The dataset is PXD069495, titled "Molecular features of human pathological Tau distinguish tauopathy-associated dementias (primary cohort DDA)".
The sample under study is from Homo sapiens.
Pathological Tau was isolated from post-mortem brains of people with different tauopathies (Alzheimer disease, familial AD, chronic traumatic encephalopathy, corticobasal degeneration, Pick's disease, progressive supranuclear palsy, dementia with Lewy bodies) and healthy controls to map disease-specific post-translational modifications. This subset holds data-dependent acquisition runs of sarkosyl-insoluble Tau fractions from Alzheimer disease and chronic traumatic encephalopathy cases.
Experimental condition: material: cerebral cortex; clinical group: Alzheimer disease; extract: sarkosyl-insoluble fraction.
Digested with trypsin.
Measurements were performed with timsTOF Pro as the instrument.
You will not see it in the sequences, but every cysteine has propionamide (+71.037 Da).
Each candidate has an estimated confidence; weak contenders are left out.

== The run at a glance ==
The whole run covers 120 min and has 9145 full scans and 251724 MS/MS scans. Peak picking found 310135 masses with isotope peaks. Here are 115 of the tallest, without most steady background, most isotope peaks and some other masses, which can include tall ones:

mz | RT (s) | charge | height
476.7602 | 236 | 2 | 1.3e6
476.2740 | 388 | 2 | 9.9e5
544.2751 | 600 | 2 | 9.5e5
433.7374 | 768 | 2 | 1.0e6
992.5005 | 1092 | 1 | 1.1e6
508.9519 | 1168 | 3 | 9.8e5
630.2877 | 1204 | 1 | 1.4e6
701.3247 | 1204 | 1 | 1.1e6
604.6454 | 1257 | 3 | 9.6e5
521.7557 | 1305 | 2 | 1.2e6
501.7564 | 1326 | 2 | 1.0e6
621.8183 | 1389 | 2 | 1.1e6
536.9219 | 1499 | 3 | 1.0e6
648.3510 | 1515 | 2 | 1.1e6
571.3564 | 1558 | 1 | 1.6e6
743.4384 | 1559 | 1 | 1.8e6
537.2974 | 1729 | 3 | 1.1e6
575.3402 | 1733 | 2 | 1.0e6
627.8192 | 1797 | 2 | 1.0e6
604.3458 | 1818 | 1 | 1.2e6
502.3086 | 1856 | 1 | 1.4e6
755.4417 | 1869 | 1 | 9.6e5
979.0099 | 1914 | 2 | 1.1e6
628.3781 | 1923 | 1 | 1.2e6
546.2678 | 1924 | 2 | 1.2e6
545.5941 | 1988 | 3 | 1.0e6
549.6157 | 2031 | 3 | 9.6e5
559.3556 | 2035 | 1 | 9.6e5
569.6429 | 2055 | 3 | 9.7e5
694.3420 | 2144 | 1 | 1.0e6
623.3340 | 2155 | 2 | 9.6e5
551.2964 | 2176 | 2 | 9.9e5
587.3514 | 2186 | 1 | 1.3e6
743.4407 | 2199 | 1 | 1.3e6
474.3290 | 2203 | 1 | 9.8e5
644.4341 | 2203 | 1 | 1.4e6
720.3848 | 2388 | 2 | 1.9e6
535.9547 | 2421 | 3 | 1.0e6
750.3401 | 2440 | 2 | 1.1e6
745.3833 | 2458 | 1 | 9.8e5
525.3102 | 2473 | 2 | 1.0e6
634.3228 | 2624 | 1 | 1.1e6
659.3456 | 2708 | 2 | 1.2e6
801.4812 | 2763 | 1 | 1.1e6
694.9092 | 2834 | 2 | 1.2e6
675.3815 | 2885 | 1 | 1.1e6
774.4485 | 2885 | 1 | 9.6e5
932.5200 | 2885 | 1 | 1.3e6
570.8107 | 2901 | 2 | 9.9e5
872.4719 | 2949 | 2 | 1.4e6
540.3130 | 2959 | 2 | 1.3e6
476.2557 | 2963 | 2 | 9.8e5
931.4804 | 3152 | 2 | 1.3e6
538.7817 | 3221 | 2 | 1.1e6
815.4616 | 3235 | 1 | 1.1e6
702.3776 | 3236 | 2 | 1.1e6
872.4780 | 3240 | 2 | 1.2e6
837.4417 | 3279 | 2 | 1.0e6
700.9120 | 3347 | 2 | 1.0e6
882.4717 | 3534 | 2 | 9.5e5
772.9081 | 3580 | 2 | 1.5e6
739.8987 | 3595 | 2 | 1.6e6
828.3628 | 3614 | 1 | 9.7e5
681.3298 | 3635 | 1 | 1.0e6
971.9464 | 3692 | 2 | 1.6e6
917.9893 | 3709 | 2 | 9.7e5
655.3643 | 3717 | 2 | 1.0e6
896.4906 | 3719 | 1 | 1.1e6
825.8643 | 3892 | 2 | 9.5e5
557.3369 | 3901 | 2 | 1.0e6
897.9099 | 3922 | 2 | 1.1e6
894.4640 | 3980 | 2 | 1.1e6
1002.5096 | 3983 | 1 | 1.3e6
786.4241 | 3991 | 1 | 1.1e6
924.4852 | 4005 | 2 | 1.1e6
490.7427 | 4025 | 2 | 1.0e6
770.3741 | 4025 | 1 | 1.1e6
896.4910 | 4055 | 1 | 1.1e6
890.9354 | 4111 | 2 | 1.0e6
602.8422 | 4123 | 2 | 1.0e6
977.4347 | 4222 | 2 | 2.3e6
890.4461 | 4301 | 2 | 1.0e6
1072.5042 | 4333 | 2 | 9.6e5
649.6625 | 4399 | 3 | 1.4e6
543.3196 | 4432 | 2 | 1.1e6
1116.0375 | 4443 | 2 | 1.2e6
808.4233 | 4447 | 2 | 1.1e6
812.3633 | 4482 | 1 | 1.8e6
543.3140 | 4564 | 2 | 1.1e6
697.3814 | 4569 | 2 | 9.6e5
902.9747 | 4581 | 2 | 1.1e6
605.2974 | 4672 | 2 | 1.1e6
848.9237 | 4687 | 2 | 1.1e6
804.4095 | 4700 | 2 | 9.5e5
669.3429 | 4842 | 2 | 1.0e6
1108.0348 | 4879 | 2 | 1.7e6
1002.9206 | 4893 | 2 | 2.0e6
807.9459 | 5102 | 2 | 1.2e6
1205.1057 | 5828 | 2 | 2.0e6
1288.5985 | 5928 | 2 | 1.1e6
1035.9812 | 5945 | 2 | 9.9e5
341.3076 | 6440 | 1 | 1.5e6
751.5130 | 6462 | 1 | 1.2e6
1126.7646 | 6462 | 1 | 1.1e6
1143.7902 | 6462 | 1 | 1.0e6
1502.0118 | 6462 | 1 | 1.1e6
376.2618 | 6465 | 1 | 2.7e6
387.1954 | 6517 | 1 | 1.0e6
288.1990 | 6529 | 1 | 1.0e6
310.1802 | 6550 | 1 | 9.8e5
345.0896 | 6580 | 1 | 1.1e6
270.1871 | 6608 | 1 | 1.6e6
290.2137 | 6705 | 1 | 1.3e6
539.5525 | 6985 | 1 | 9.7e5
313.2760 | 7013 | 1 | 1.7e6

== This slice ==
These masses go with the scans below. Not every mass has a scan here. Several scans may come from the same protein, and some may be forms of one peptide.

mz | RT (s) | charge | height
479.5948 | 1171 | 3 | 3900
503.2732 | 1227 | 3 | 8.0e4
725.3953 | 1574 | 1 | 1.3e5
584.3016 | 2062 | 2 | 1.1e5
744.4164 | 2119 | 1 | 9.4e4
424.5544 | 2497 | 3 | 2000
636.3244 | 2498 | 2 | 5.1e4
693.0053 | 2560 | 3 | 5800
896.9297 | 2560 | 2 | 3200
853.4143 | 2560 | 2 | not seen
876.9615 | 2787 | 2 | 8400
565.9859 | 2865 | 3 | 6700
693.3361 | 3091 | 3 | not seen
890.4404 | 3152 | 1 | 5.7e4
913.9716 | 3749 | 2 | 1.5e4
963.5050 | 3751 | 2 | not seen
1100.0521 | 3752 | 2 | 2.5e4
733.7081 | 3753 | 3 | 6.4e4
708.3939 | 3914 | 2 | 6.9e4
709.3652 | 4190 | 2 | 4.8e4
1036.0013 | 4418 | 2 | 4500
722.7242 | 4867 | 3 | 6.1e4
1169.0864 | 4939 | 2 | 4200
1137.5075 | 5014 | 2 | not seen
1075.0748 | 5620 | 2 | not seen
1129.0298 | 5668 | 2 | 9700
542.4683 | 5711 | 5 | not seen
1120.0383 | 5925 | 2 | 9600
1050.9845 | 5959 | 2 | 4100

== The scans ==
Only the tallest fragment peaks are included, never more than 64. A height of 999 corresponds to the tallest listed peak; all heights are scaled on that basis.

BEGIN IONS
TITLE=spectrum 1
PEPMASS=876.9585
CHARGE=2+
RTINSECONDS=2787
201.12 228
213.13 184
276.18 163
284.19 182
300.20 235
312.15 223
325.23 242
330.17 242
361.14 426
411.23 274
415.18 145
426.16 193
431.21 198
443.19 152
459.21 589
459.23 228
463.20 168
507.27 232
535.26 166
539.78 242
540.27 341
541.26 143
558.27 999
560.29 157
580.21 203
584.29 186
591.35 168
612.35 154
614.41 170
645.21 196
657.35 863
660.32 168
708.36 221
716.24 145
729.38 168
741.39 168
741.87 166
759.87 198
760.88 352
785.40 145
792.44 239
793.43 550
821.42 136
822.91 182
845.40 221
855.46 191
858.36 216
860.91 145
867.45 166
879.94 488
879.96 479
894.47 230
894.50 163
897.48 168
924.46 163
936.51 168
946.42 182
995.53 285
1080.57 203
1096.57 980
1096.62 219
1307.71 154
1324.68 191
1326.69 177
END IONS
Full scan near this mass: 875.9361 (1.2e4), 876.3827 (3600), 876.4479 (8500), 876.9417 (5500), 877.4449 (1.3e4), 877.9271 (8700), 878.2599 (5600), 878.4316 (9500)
Possible identities:
#1 VVTEEVTTTTTTITEK (prob. 99%)
Ion assignments: b3 = 300.20, int VTE = 330.17, b4-H2O = 411.23, int EVTT = 431.21, int VTEE = 459.21, y10-H2O++ = 539.78, b5-H2O = 540.27, b5 = 558.27, y5 = 591.35, b6 = 657.35, y7 = 793.43, y8 = 894.47, y9 = 995.53, y10 = 1096.57, y12 = 1324.68

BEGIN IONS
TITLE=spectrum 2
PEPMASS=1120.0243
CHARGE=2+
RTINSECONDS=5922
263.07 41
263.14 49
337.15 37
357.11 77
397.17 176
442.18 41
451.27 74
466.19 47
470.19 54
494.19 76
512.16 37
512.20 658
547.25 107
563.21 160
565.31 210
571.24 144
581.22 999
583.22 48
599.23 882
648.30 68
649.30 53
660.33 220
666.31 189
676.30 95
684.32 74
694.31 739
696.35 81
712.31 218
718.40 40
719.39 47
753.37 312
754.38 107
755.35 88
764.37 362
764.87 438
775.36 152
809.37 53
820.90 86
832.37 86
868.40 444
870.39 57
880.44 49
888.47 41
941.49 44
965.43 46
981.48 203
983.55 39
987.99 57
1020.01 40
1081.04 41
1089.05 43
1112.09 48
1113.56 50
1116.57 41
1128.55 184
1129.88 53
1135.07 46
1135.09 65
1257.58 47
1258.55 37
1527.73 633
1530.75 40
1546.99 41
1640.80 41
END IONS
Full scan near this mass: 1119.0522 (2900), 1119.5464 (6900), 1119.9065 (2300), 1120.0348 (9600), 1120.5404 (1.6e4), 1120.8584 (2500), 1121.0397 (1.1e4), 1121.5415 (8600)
Possible identities:
#1 [-18.0106]-ELGDDSLPSSQFLDGMNYLR (prob. 75%)
Ion assignments: b4 = 397.17, y3 = 451.27, b5-H2O = 494.19, b5 = 512.20, int PSSQF = 547.25, y4 = 565.31, a6 = 571.24, b6-H2O = 581.22, b6 = 599.23, int PSSQFL = 660.33, a7 = 684.32, b7-H2O = 694.31, y5 = 696.35, b7 = 712.31, y6 = 753.37, y13-H2O++ = 755.35, y13++ = 764.37, y13++ isotope = 764.87, b8 = 809.37, y14++ = 820.90, y7 = 868.40, b10-H2O = 965.43, y8 = 981.48, y9 = 1128.55, b12 = 1258.55, y13 = 1527.73, y14 = 1640.80

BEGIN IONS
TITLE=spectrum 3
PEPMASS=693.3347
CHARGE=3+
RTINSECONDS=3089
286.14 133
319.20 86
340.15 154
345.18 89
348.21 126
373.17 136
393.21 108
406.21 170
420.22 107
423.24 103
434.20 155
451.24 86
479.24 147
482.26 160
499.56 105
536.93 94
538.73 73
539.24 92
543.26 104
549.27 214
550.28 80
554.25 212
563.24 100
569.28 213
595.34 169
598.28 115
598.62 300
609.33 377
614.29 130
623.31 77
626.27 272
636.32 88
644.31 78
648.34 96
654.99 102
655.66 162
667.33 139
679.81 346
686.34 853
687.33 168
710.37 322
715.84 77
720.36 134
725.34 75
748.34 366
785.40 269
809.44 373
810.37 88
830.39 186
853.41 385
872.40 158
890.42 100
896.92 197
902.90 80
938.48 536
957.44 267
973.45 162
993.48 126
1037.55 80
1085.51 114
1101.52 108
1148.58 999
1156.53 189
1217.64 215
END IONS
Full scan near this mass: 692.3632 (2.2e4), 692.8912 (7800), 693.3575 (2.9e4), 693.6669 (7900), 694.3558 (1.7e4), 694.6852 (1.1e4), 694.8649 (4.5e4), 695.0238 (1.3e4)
Possible identities:
#1 N[+0.9840]GLSPLHMAAQGDHVECVK (prob. 98%)
Ion assignments: b3 = 286.14, b4 = 373.17, y6++ = 393.21, y3 = 420.22, int PLHM = 479.24, y9++ = 543.26, y4 = 549.27, int PLHMA = 550.28, y16+++ = 598.28, y11++ = 614.29, y5 = 648.34, y18+++ = 654.99, y12++ = 679.81, precursor-H2O+++ = 687.33, b14++ = 715.84, b7 = 720.36, y13++ = 748.34, y6 = 785.40, y15++ = 853.41, y16++ = 896.92, y8 = 957.44, y18-NH3++ = 973.45, b10 = 993.48, y9 = 1085.51, y10 = 1156.53

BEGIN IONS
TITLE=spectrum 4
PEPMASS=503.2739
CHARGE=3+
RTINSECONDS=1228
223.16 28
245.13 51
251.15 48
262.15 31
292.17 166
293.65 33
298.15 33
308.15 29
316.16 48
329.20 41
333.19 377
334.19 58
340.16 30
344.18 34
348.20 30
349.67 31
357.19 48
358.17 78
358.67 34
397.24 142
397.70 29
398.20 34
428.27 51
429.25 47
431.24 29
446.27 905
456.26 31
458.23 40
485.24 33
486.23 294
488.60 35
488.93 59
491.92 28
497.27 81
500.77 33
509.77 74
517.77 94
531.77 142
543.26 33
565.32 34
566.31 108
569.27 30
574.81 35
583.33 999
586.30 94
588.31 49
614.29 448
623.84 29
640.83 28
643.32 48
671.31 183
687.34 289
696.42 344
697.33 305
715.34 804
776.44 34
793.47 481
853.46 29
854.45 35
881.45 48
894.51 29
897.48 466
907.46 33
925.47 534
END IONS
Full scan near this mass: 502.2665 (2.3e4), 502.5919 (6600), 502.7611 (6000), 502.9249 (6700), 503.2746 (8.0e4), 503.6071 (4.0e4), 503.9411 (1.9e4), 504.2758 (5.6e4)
Possible identities:
#1 AREEQTPLHIASR (prob. 99%)
Ion assignments: int LH-CO = 223.16, y2-NH3 = 245.13, int LH = 251.15, y2 = 262.15, y5++ = 292.17, y3-NH3 = 316.16, a3 = 329.20, y3 = 333.19, b3-NH3 = 340.16, int PLH = 348.20, b3 = 357.19, b6++ = 358.17, y7++ = 397.24, b7-H2O++ = 397.70, y4-H2O = 428.27, y4-NH3 = 429.25, y4 = 446.27, a4 = 458.23, b4 = 486.23, precursor-H2O+++ = 497.27, b9++ = 531.77, int REEQ = 543.26, y5-H2O = 565.32, y5-NH3 = 566.31, y5 = 583.33, a5 = 586.30, b10++ = 588.31, b5 = 614.29, b11++ = 623.84, y11++ = 640.83, a6 = 687.34, y6 = 696.42, b6-H2O = 697.33, b6 = 715.34, y7-NH3 = 776.44, y7 = 793.47, y8 = 894.51, a8 = 897.48, b8-H2O = 907.46, b8 = 925.47

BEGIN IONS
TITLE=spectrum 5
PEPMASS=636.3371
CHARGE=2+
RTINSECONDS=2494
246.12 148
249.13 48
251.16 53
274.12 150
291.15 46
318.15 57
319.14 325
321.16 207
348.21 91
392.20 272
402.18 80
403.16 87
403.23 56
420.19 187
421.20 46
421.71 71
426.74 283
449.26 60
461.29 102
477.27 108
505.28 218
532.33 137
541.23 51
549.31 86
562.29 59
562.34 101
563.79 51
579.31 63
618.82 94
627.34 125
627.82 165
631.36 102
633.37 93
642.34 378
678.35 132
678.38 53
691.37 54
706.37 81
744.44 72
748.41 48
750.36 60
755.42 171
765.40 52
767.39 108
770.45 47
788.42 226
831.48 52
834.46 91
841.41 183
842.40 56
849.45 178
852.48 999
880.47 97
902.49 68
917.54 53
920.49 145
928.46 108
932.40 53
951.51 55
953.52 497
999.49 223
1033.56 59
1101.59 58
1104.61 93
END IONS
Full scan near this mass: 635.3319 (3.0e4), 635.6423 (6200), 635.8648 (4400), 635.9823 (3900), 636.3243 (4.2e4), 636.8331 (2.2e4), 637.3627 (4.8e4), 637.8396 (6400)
Possible identities:
#1 NGFTPLHIACK (prob. 99%)
Ion assignments: a3 = 291.15, b3 = 319.14, y2 = 321.16, int PLH = 348.21, y3 = 392.20, b4-H2O = 402.18, b4-NH3 = 403.16, b4 = 420.19, y7++ = 426.74, int PLHI = 461.29, y8++ = 477.27, y4 = 505.28, int PLHIA = 532.33, y10++ = 579.31, precursor-NH3++ = 627.82, y5 = 642.34, int PLHIAC = 706.37, b7-NH3 = 750.36, y6 = 755.42, b7 = 767.39, y7 = 852.48, b8 = 880.47, b9 = 951.51, y8 = 953.52

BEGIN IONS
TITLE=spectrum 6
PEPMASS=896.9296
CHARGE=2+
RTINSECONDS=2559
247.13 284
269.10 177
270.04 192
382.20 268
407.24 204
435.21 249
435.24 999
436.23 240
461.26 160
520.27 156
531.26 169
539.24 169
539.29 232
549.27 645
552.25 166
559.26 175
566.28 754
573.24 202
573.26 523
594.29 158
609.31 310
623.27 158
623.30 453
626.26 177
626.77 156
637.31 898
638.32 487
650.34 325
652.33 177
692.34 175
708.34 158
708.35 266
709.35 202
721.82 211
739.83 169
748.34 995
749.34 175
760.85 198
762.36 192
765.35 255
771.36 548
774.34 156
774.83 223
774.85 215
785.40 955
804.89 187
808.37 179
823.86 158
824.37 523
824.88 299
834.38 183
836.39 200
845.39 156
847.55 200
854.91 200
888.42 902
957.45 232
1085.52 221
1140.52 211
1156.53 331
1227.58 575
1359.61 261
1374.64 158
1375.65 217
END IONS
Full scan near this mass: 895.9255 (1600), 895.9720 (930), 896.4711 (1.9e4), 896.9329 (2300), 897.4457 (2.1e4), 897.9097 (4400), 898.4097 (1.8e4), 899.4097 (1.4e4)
Relative to scan 3, the neutral mass is about 285.14 Da lighter. Shared peaks include that scan's y4, y6, y8, y9, y10 and y13++. Moved by the same mass, divided by the ion's charge: scan 3's b10 to 708.35 (b7 here), b14++ to 573.26 (b11++ here).
Possible identities:
#1 SPLHMAAQGDHVECVK (prob. 99%)
Ion assignments: a4 = 407.24, b4 = 435.24, y4-H2O = 531.26, y4 = 549.27, b5 = 566.28, b11++ = 573.26, b6 = 637.31, b7 = 708.35, y13-NH3++ = 739.83, y13++ = 748.34, b14-H2O++ = 765.35, b14++ = 774.34, b14++ isotope = 774.85, y6 = 785.40, y14++ = 804.89, b15++ = 823.86, b8 = 836.39, precursor-NH3++ = 888.42, y8 = 957.45, y9 = 1085.52, y10 = 1156.53, y11 = 1227.58

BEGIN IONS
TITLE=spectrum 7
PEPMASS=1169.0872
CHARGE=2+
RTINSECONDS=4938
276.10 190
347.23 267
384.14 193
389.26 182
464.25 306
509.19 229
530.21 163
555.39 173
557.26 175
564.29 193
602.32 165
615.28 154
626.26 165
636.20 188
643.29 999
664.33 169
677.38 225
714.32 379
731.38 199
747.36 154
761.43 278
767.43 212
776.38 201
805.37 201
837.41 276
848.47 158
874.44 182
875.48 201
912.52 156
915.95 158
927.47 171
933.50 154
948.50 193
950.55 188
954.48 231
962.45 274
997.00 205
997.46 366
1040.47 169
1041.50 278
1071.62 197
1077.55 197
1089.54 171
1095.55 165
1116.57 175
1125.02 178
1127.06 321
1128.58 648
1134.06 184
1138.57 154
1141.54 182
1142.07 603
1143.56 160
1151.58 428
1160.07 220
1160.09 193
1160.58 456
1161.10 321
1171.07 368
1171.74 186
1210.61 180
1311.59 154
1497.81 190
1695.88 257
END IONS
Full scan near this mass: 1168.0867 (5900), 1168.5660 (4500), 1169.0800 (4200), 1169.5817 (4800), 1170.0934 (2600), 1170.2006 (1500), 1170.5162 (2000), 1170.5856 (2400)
Possible identities: none found

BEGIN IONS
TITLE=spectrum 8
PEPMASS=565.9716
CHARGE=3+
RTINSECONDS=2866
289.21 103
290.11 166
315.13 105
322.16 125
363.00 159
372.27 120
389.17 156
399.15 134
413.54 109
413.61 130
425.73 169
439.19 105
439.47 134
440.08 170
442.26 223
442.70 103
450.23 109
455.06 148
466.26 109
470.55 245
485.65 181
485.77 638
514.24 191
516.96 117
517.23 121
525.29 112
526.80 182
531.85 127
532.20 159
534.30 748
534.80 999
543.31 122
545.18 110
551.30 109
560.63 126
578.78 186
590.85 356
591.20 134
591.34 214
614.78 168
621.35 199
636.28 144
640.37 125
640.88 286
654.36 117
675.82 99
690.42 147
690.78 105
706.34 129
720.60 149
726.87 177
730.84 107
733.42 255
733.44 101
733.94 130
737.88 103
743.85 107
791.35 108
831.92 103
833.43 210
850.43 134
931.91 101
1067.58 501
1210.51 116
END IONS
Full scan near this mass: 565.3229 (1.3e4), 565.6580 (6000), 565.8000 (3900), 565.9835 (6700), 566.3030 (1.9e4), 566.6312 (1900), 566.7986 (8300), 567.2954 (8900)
Possible identities:
#1 DDSVVIPSHQVSTLAK (prob. 85%)
Ion assignments: int PSH = 322.16, b4-H2O = 399.15, y8++ = 442.26, y9++ = 485.77, y10-H2O++ = 525.29, y10++ = 534.30, y10++ isotope = 534.80, y11++ = 590.85, y12++ = 640.37, y14++ = 733.42, y10 = 1067.58

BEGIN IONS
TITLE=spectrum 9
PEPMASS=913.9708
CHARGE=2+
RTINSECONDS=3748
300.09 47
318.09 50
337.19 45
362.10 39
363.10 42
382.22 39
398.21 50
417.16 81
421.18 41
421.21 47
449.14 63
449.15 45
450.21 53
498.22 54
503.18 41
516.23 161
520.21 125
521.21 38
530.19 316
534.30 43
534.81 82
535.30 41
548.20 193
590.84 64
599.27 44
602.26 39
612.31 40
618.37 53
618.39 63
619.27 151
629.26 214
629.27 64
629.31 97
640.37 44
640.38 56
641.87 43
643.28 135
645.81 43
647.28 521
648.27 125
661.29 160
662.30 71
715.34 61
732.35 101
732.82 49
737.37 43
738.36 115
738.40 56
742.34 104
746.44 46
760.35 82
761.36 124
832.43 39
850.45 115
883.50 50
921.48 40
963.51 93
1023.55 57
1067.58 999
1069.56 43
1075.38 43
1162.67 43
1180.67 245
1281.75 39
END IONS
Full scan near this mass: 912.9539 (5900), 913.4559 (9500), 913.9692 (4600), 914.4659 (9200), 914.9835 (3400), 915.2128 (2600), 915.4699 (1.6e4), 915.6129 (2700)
Relative to scan 8, this peptide measures about 131.03 Da heavier. Shared peaks include scan 8's y10, y10++, y11++ and y12++.
Possible identities:
#1 MDDSVVIPSHQVSTLAK (prob. 99%)
Ion assignments: int DDS = 318.09, b3 = 362.10, int DDSV = 417.16, b4 = 449.14, int PSHQ = 450.21, b5-H2O = 530.19, y10++ = 534.30, b5 = 548.20, y11++ = 590.84, y6 = 618.37, a6 = 619.27, b6-H2O = 629.26, y12++ = 640.37, b12-H2O++ = 645.81, b6 = 647.28, b7-H2O = 742.34, y7 = 746.44, b7 = 760.35, y8 = 883.50, y10 = 1067.58, y11-H2O = 1162.67, y11 = 1180.67

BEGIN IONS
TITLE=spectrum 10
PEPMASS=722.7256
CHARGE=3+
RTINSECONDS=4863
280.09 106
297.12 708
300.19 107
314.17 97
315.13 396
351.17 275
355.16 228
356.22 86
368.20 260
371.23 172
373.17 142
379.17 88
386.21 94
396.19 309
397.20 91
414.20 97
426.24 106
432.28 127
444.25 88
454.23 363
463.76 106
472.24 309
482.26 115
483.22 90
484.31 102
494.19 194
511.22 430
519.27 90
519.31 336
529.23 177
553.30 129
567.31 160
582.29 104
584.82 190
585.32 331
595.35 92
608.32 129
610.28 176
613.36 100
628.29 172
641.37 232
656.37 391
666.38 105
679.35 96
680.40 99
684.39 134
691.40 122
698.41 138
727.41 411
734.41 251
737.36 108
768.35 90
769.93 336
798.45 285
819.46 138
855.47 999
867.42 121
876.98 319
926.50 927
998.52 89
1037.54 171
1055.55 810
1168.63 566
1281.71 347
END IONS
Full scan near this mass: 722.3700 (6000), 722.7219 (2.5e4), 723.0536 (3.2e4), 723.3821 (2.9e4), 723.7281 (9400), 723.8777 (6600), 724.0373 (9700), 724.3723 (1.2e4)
Possible identities:
#1 EGQVDVASVLLEAGAAHSLATK (prob. 99%)
Ion assignments: b3-H2O = 297.12, int SVL = 300.19, int VDV = 314.17, b3 = 315.13, int ASVL = 371.23, int DVAS = 373.17, b4-H2O = 396.19, b4 = 414.20, y4 = 432.28, y10++ = 463.76, b5-H2O = 511.22, y11-H2O++ = 519.27, y5 = 519.31, b5 = 529.23, y12++ = 584.82, b6-H2O = 610.28, b6 = 628.29, y13++ = 641.37, y6 = 656.37, y7 = 727.41, y15++ = 734.41, b8-H2O = 768.35, y16++ = 769.93, y8 = 798.45, y17++ = 819.46, y9 = 855.47, b9-H2O = 867.42, y18++ = 876.98, y10 = 926.50, b10 = 998.52, y11-H2O = 1037.54, y11 = 1055.55, y12 = 1168.63, y13 = 1281.71

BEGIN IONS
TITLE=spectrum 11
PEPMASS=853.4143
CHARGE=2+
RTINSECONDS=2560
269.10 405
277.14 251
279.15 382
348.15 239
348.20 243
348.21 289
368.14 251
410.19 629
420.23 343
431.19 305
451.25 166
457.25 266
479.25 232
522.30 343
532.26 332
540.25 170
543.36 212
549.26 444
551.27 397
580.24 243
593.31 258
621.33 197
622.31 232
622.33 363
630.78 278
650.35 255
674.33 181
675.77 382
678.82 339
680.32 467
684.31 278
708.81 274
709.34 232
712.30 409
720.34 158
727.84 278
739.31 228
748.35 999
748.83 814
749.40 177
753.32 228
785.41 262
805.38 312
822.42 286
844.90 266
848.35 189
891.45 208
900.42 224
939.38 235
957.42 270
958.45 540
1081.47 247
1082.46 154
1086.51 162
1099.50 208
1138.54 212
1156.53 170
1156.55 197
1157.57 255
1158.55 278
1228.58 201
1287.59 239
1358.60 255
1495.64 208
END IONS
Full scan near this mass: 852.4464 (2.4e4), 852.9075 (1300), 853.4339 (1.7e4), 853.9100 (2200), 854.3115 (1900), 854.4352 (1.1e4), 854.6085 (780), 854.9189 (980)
Against scan 6, this peptide measures about 87.03 Da lighter. The peaks in common include that scan's y4, y6, y10 and y13++. Moved by the same mass: that scan's b4 to 348.21 (b3 here), b5 to 479.25 (b4 here), b7 to 621.33 (b6 here).
Possible identities:
#1 PLHMAAQGDHVECVK (prob. 99%)
Ion assignments: b3 = 348.21, y3 = 420.23, a4 = 451.25, b4 = 479.25, b5-H2O = 532.26, y4 = 549.26, b6 = 621.33, y13++ = 748.35, b7 = 749.40, y6 = 785.41, precursor-NH3++ = 844.90, y7 = 900.42, y10-H2O = 1138.54, y10 = 1156.53, b11 = 1157.57, y12 = 1358.60

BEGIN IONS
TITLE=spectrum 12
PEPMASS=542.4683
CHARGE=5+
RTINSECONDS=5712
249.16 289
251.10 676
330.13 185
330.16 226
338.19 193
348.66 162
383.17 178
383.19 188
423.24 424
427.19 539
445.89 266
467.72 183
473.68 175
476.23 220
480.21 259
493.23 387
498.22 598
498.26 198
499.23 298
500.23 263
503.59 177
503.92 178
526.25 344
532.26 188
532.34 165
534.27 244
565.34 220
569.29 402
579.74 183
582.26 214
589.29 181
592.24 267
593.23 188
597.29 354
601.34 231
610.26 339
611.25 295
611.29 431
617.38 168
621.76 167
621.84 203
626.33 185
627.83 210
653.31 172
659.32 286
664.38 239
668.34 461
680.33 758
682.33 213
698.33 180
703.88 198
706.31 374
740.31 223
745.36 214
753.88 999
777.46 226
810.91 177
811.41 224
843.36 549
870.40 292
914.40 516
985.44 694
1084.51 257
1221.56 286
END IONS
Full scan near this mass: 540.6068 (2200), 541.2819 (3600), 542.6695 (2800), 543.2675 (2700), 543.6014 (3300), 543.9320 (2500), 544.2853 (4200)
Possible identities:
#1 APVDDVTLDYLTALHVAAHCGHYR (prob. 99%)
Ion assignments: int VDD = 330.13, int TLD = 330.16, y2 = 338.19, b4 = 383.19, b5-H2O = 480.21, y8++ = 493.23, b5 = 498.22, int PVDDV = 526.25, y4 = 532.26, a6 = 569.29, b6 = 597.29, y10++ = 611.29, y11-NH3++ = 659.32, b19+++ = 668.34, b7-H2O = 680.33, b7 = 698.33, y5 = 706.31, b21+++ = 745.36, y13++ = 753.88, b8 = 811.41, y6 = 843.36, y7 = 914.40, y8 = 985.44, y9 = 1084.51, y10 = 1221.56

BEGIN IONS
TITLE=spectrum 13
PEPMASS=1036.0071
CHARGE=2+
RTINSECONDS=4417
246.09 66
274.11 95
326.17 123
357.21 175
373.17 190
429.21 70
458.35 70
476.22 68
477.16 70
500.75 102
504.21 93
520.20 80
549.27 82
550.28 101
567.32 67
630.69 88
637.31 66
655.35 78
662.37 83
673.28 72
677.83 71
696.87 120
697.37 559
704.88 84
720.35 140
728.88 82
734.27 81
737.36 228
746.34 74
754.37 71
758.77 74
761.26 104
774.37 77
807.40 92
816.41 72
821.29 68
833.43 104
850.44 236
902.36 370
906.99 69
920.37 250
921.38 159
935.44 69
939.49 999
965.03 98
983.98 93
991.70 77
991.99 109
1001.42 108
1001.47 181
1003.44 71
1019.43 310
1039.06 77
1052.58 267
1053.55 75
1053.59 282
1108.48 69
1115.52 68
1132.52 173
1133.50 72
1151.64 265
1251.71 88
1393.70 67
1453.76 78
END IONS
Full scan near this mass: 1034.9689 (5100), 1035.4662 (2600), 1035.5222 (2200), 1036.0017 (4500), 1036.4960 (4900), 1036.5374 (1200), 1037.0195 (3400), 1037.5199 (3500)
Possible identities:
#1 DSAVMDDSVVIPSHQVSTLA (prob. 90%)
Ion assignments: b3 = 274.11, b4 = 373.17, a5 = 476.22, b5 = 504.21, int PSHQV = 549.27, y11-H2O++ = 567.32, b7 = 734.27, b9-H2O = 902.36, b9 = 920.37, y9 = 939.49, b10-H2O = 1001.42, b10 = 1019.43, y10 = 1052.58, y10 isotope = 1053.59, b11 = 1132.52, y11 = 1151.64

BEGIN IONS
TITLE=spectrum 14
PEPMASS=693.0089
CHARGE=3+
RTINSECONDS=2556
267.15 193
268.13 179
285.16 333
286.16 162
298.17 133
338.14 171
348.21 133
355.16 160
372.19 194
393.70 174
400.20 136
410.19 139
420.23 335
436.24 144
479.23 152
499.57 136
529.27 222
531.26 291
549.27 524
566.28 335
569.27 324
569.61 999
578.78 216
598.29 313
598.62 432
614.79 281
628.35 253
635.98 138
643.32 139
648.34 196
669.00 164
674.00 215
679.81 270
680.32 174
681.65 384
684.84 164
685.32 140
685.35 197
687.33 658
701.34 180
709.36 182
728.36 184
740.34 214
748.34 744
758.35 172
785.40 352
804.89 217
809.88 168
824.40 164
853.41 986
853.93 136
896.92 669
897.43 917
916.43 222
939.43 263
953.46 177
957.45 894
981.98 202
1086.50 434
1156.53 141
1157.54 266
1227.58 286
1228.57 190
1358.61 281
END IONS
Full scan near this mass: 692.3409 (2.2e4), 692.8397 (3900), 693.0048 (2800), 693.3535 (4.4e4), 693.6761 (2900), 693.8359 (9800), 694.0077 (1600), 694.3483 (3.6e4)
Compared with scan 3, this peptide measures about 0.98 Da lighter. Recurring here: scan 3's y6, y8, y10, y12++, y13++, y15++, y16++ and y16+++. Moved by the same mass: that scan's b3 to 285.16, b4 to 372.19.
Possible identities:
#1 NGLSPLHMAAQGDHVECVK (prob. 99%)
Ion assignments: b3-H2O = 267.15, b3-NH3 = 268.13, b3 = 285.16, b4-NH3 = 355.16, b4 = 372.19, y3 = 420.23, y8++ = 479.23, y4-H2O = 531.26, y4 = 549.27, y10++ = 578.78, y16+++ = 598.29, y16+++ isotope = 598.62, y17+++ = 635.98, y5 = 648.34, y12++ = 679.81, precursor-NH3+++ = 687.33, y13++ = 748.34, y6 = 785.40, y14++ = 804.89, y15++ = 853.41, y16++ = 896.92, y16++ isotope = 897.43, b17++ = 916.43, y8-H2O = 939.43, y17++ = 953.46, y8 = 957.45, y18++ = 981.98, y10 = 1156.53, y11 = 1227.58, y12 = 1358.61

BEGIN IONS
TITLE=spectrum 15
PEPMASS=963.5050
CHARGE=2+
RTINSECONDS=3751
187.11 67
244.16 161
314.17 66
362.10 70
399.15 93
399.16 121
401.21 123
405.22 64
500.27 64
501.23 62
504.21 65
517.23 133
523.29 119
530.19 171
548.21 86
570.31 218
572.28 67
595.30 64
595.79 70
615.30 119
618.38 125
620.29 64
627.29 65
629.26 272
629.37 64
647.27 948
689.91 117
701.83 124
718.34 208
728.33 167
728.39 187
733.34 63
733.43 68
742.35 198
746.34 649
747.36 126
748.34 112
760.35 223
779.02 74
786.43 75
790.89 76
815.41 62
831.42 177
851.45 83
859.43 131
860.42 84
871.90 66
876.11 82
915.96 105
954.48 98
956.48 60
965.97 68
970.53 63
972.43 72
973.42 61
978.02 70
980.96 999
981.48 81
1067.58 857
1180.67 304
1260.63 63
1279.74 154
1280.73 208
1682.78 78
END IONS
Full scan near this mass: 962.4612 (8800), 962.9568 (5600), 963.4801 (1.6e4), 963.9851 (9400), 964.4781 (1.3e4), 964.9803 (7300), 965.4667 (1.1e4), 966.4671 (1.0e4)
Relative to scan 9, the neutral mass is about 99.07 Da heavier. Shared peaks include that scan's y6, y10 and y11. Shifted by that mass, divided by the ion's charge: that scan's b4 to 548.21 (b5 here), b5 to 647.27 (b6 here), b6 to 746.34 (b7 here), b7 to 859.43 (b8 here), y12++ to 689.91 (y13++ here).
Possible identities:
#1 VMDDSVVIPSHQVSTLAK (prob. 90%)
Ion assignments: int MDD = 362.10, int DSVV = 401.21, b5-H2O = 530.19, b5 = 548.21, y6 = 618.38, b6-H2O = 629.26, b6 = 647.27, y13++ = 689.91, a7 = 718.34, b7-H2O = 728.33, y14++ = 733.43, b7 = 746.34, b8 = 859.43, b9 = 956.48, y9 = 970.53, y10 = 1067.58, y11 = 1180.67, y12 = 1279.74

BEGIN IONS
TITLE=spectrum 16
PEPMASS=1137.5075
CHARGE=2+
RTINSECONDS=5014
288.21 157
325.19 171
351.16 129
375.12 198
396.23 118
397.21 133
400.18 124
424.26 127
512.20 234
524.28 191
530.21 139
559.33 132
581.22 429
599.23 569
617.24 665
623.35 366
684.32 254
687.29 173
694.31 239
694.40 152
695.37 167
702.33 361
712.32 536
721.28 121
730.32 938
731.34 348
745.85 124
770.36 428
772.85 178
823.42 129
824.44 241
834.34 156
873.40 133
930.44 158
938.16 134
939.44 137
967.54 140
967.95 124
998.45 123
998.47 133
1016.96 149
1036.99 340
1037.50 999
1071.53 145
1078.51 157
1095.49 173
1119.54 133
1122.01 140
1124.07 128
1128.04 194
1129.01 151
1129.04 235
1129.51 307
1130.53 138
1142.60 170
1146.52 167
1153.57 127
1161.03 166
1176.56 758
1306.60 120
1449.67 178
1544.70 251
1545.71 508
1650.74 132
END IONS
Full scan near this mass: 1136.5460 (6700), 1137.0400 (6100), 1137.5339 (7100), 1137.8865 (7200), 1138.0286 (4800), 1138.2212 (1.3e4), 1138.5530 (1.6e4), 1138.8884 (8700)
Possible identities:
#1 ELGDDSLPSSQFLDGM[+15.9949]N[+0.9840]YLR (prob. 65%)
#2 ELGDDSLPSSQFLDGM[+15.9949]NYLR[+0.9840] (prob. 5%)
Ion assignments (best match): y2 = 288.21, b5 = 530.21, b6-H2O = 599.23, b6 = 617.24, b7-H2O = 712.32, y6 = 770.36, y16++ = 930.44, y8 = 998.47, precursor-NH3++ = 1129.01, b11 = 1129.51, y13 = 1544.70

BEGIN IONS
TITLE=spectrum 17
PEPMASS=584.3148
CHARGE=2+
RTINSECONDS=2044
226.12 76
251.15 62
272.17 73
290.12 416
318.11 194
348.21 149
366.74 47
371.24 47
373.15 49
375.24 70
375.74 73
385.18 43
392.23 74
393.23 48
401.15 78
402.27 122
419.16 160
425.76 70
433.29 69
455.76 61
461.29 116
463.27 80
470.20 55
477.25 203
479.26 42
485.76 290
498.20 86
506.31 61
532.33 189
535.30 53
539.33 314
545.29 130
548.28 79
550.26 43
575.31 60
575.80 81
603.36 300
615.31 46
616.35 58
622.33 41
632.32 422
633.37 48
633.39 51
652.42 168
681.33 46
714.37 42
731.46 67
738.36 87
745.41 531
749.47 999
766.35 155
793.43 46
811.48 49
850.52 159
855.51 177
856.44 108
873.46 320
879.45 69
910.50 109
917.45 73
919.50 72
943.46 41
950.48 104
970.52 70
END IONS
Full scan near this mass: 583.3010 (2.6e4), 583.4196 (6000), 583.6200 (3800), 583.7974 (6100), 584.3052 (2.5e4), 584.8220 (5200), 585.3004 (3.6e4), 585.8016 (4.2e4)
Possible identities:
#1 N[-17.0265]GYTPLHIAAK (prob. 70%)
Ion assignments: a3 = 290.12, b3 = 318.11, int PLH = 348.21, y7++ = 375.24, int HIAA = 393.23, b4-H2O = 401.15, y4 = 402.27, b4 = 419.16, y8++ = 425.76, int PLHI = 461.29, b5-H2O = 498.20, int PLHIA = 532.33, y5 = 539.33, precursor-H2O++ = 575.31, precursor-NH3++ = 575.80, y6 = 652.42, a7 = 738.36, y7 = 749.47, b7 = 766.35, y8 = 850.52, b8 = 879.45, b9 = 950.48

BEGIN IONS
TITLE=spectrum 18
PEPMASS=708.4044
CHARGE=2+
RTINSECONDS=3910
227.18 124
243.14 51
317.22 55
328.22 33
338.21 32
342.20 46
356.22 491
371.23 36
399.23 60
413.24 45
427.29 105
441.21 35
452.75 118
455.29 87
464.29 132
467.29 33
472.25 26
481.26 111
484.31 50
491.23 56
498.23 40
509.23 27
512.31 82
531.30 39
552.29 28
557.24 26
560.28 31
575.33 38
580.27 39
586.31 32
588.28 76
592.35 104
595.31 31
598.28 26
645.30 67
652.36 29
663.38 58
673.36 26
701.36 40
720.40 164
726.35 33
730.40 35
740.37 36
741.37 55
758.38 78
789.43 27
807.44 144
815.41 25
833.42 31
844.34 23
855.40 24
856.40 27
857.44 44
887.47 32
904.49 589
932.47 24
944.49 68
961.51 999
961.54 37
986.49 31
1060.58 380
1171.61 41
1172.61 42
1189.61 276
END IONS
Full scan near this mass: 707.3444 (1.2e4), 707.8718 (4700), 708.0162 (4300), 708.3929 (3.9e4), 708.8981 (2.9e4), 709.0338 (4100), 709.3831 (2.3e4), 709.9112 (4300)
Possible identities:
#1 LIEVGPSGAQFLGK (prob. 99%)
Ion assignments: b2 = 227.18, int IE = 243.14, y3 = 317.22, a3 = 328.22, b3-H2O = 338.21, int IEV = 342.20, b3 = 356.22, int IEVG = 399.23, a4 = 427.29, int PSGAQ = 441.21, y9++ = 452.75, b4 = 455.29, y4 = 464.29, y10-H2O++ = 472.25, y10++ = 481.26, a5 = 484.31, b5 = 512.31, y12-H2O++ = 586.31, int PSGAQF = 588.28, y5 = 592.35, y12++ = 595.31, y6 = 663.38, y7 = 720.40, y8-H2O = 789.43, y8 = 807.44, y9-NH3 = 887.47, y9 = 904.49, y10-NH3 = 944.49, y10 = 961.51, y11 = 1060.58, y12-H2O = 1171.61, y12-NH3 = 1172.61, y12 = 1189.61

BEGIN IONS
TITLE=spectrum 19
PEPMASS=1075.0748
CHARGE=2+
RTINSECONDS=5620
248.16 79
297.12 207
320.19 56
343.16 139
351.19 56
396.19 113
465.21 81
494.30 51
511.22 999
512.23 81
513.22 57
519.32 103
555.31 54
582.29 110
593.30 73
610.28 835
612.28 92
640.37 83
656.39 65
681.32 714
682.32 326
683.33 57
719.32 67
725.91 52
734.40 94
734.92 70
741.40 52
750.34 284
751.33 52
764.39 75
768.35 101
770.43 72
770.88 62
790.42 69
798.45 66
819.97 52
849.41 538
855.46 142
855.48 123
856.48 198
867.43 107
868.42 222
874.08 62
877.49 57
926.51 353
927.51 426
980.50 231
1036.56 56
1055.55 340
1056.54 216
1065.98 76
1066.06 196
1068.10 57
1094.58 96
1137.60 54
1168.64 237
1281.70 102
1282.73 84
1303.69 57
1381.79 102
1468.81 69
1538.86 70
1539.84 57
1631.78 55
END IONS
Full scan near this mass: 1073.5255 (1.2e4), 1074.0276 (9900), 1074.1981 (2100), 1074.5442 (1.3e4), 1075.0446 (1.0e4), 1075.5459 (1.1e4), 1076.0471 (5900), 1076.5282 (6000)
Possible identities: unidentified

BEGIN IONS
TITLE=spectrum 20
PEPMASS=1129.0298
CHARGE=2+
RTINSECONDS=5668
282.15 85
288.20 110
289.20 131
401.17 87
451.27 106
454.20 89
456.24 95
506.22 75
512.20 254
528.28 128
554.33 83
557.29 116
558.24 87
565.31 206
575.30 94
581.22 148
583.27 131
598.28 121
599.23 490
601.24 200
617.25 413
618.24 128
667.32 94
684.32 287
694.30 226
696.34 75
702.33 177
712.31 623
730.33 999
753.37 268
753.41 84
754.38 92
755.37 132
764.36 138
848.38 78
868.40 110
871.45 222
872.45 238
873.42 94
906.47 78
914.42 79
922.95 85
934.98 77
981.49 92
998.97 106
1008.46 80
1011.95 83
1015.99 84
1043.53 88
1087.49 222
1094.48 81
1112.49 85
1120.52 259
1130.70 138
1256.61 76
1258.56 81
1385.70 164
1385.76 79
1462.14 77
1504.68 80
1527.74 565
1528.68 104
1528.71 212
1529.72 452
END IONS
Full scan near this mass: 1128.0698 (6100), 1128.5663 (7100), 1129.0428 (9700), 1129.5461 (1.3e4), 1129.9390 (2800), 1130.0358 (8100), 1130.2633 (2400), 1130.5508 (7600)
Possible identities:
#1 ELGDDSLPSSQFLDGMNYLR (prob. 99%)
Ion assignments: b3-H2O = 282.15, y2 = 288.20, int LGDD = 401.17, y3 = 451.27, b5-H2O = 512.20, y4 = 565.31, b6-H2O = 599.23, b6 = 617.25, y5 = 696.34, a7 = 702.33, b7-H2O = 712.31, b7 = 730.33, y6 = 753.37, y13-H2O++ = 755.37, y13++ = 764.36, y7 = 868.40, b9 = 914.42, y8 = 981.49, y18-H2O++ = 998.97, b11-NH3 = 1112.49, precursor-NH3++ = 1120.52, y10 = 1256.61, b12-H2O = 1258.56, b14 = 1504.68, y13 = 1527.74

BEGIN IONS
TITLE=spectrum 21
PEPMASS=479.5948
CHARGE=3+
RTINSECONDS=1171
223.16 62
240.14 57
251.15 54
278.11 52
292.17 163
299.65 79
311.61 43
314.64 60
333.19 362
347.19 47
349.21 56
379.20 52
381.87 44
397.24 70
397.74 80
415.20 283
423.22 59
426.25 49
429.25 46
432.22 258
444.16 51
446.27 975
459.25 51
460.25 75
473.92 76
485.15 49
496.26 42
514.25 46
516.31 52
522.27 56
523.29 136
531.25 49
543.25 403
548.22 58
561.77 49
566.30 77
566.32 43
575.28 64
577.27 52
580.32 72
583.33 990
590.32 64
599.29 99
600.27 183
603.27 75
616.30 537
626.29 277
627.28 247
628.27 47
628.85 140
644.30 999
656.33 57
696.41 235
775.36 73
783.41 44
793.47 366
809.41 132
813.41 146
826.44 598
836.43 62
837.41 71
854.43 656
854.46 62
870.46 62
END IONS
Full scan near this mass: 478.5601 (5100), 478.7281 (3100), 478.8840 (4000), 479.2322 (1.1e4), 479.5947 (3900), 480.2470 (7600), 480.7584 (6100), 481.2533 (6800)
Against scan 4, this peptide measures about 71.04 Da lighter. Recurring here: scan 4's y3, y4, y5, y5++, y6, y7 and y7++. Moved by the same mass: that scan's b4 to 415.20 (b3 here), b5 to 543.25 (b4 here), b6 to 644.30 (b5 here), b8 to 854.43 (b7 here).
Possible identities:
#1 REEQTPLHIASR (prob. 99%)
Ion assignments: int LH = 251.15, y5++ = 292.17, y3 = 333.19, y7++ = 397.24, b3 = 415.20, y4-NH3 = 429.25, y4 = 446.27, precursor-NH3+++ = 473.92, b4 = 543.25, y5-NH3 = 566.30, y5 = 583.33, a5 = 616.30, b5-H2O = 626.29, b5-NH3 = 627.28, b5 = 644.30, y6 = 696.41, y7 = 793.47, a7 = 826.44, b7-H2O = 836.43, b7-NH3 = 837.41, b7 = 854.43

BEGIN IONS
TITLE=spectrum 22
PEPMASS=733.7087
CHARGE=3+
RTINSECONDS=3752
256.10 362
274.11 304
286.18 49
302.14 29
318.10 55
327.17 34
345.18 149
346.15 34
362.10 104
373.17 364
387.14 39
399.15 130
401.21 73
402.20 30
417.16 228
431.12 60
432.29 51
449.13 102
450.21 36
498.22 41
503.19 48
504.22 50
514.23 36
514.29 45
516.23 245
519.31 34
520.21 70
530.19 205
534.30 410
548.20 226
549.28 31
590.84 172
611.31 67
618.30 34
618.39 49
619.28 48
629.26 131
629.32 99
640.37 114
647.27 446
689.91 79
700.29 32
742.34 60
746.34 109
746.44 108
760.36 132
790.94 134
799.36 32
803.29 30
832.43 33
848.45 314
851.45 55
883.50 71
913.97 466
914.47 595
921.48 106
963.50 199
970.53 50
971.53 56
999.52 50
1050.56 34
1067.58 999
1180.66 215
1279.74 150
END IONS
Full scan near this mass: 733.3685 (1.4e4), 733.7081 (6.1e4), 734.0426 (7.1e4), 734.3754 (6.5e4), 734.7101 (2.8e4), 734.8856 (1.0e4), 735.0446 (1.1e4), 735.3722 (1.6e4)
Relative to scan 13, the neutral mass is about 128.10 Da heavier. Shared peaks include that scan's b3, b4 and b5. Shifted by that mass: scan 13's y9 to 1067.58 (y10 here), y10 to 1180.66 (y11 here), y11 to 1279.74 (y12 here).
Possible identities:
#1 DSAVMDDSVVIPSHQVSTLAK (prob. 99%)
Ion assignments: b3-H2O = 256.10, b3 = 274.11, a4 = 345.18, int VMD = 346.15, int MDD = 362.10, b4 = 373.17, int DSVV = 401.21, int DDSV = 417.16, y4 = 432.29, int MDDS = 449.13, int PSHQ = 450.21, b5 = 504.22, y5 = 519.31, y10++ = 534.30, int PSHQV = 549.28, y11++ = 590.84, y6 = 618.39, y12++ = 640.37, y13++ = 689.91, y7 = 746.44, y15++ = 790.94, b8-H2O = 803.29, y16++ = 848.45, y8 = 883.50, y17++ = 913.97, y17++ isotope = 914.47, y18++ = 963.50, y9 = 970.53, y9 isotope = 971.53, y10-NH3 = 1050.56, y10 = 1067.58, y11 = 1180.66, y12 = 1279.74

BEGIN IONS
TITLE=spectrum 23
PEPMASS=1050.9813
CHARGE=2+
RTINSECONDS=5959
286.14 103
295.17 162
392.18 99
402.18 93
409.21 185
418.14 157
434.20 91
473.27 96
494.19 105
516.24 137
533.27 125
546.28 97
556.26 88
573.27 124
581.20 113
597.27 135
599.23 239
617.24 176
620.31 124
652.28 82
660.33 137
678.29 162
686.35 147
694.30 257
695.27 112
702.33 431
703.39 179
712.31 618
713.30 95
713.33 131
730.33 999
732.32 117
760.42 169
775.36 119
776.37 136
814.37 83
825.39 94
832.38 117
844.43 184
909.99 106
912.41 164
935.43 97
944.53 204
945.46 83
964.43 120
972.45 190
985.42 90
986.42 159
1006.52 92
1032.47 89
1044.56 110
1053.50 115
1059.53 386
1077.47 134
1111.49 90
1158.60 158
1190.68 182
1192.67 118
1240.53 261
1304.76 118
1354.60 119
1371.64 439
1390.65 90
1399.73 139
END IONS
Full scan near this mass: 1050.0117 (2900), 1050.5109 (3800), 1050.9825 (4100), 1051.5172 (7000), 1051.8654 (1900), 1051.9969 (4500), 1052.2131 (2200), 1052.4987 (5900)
Against scan 20, the neutral mass is about 156.10 Da lighter. The peaks in common include scan 20's b6 and b7. Moved by the same mass: scan 20's y3 to 295.17 (y2 here), y4 to 409.21 (y3 here), y6 to 597.27 (y5 here), y7 to 712.31 (y6 here), y8 to 825.39 (y7 here).
Possible identities:
#1 ELGDDSLPSSQFLDGMNYL (prob. 90%)
Ion assignments: int LGD = 286.14, y2 = 295.17, y3-NH3 = 392.18, y3 = 409.21, int DGMN = 418.14, y5 = 597.27, b6-H2O = 599.23, b6 = 617.24, int PSSQFL = 660.33, y6-NH3 = 695.27, a7 = 702.33, y6 = 712.31, b7 = 730.33, y7 = 825.39, y8 = 972.45, b11-H2O = 1111.49, y12-NH3 = 1354.60, y12 = 1371.64

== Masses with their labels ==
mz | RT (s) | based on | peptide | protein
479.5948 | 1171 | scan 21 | REEQTPLHIASR | ANK2
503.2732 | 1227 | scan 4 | AREEQTPLHIASR | ANK2
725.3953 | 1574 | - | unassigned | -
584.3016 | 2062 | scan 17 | N[-17.0265]GYTPLHIAAK (uncertain) | ANK2 (or a close relative), if the peptide is right
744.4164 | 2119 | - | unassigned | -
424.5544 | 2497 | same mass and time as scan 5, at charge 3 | NGFTPLHIACK | ANK2 (or a close relative)
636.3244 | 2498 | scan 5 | NGFTPLHIACK | ANK2 (or a close relative)
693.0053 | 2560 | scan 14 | NGLSPLHMAAQGDHVECVK | ANK2
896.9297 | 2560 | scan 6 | SPLHMAAQGDHVECVK | ANK2
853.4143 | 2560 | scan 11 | PLHMAAQGDHVECVK | ANK2
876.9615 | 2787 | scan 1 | VVTEEVTTTTTTITEK | ANK2
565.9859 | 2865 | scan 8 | DDSVVIPSHQVSTLAK | ANK2
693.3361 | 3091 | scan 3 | N[+0.9840]GLSPLHMAAQGDHVECVK | ANK2
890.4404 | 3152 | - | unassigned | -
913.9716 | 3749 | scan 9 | MDDSVVIPSHQVSTLAK | ANK2
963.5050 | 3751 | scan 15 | VMDDSVVIPSHQVSTLAK | ANK2
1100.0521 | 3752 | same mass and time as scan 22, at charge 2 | DSAVMDDSVVIPSHQVSTLAK | ANK2
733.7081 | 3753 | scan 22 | DSAVMDDSVVIPSHQVSTLAK | ANK2
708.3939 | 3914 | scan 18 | LIEVGPSGAQFLGK | ANK2
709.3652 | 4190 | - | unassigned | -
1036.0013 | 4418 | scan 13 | DSAVMDDSVVIPSHQVSTLA | ANK2
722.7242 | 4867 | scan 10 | EGQVDVASVLLEAGAAHSLATK | ANK2
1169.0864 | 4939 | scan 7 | unassigned | -
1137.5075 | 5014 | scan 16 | ELGDDSLPSSQFLDGM[+15.9949]N[+0.9840]YLR (uncertain) | ANK2, if the peptide is right
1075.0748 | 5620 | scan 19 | unassigned | -
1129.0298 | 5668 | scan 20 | ELGDDSLPSSQFLDGMNYLR | ANK2
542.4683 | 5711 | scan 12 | APVDDVTLDYLTALHVAAHCGHYR | ANK2
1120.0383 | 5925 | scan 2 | [-18.0106]-ELGDDSLPSSQFLDGMNYLR (uncertain) | ANK2, if the peptide is right
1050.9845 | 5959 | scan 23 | ELGDDSLPSSQFLDGMNYL | ANK2

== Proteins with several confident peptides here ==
- Scans 1, 3, 4, 5, 6, 8, 9, 10, 11, 12, 13, 14, 15, 18, 20, 21, 22 and 23: 17 peptides of Ankyrin-2 (ANK2, Q01484). These scans cover residues 331-349, 356-379, 397-407, 494-506, 540-561, 815-830, 869-888, 918-938 and 1030-1043 of its 3957 residues. 1 of the peptides could also come from a close relative. Scans 2, 16 and 17 may belong here too.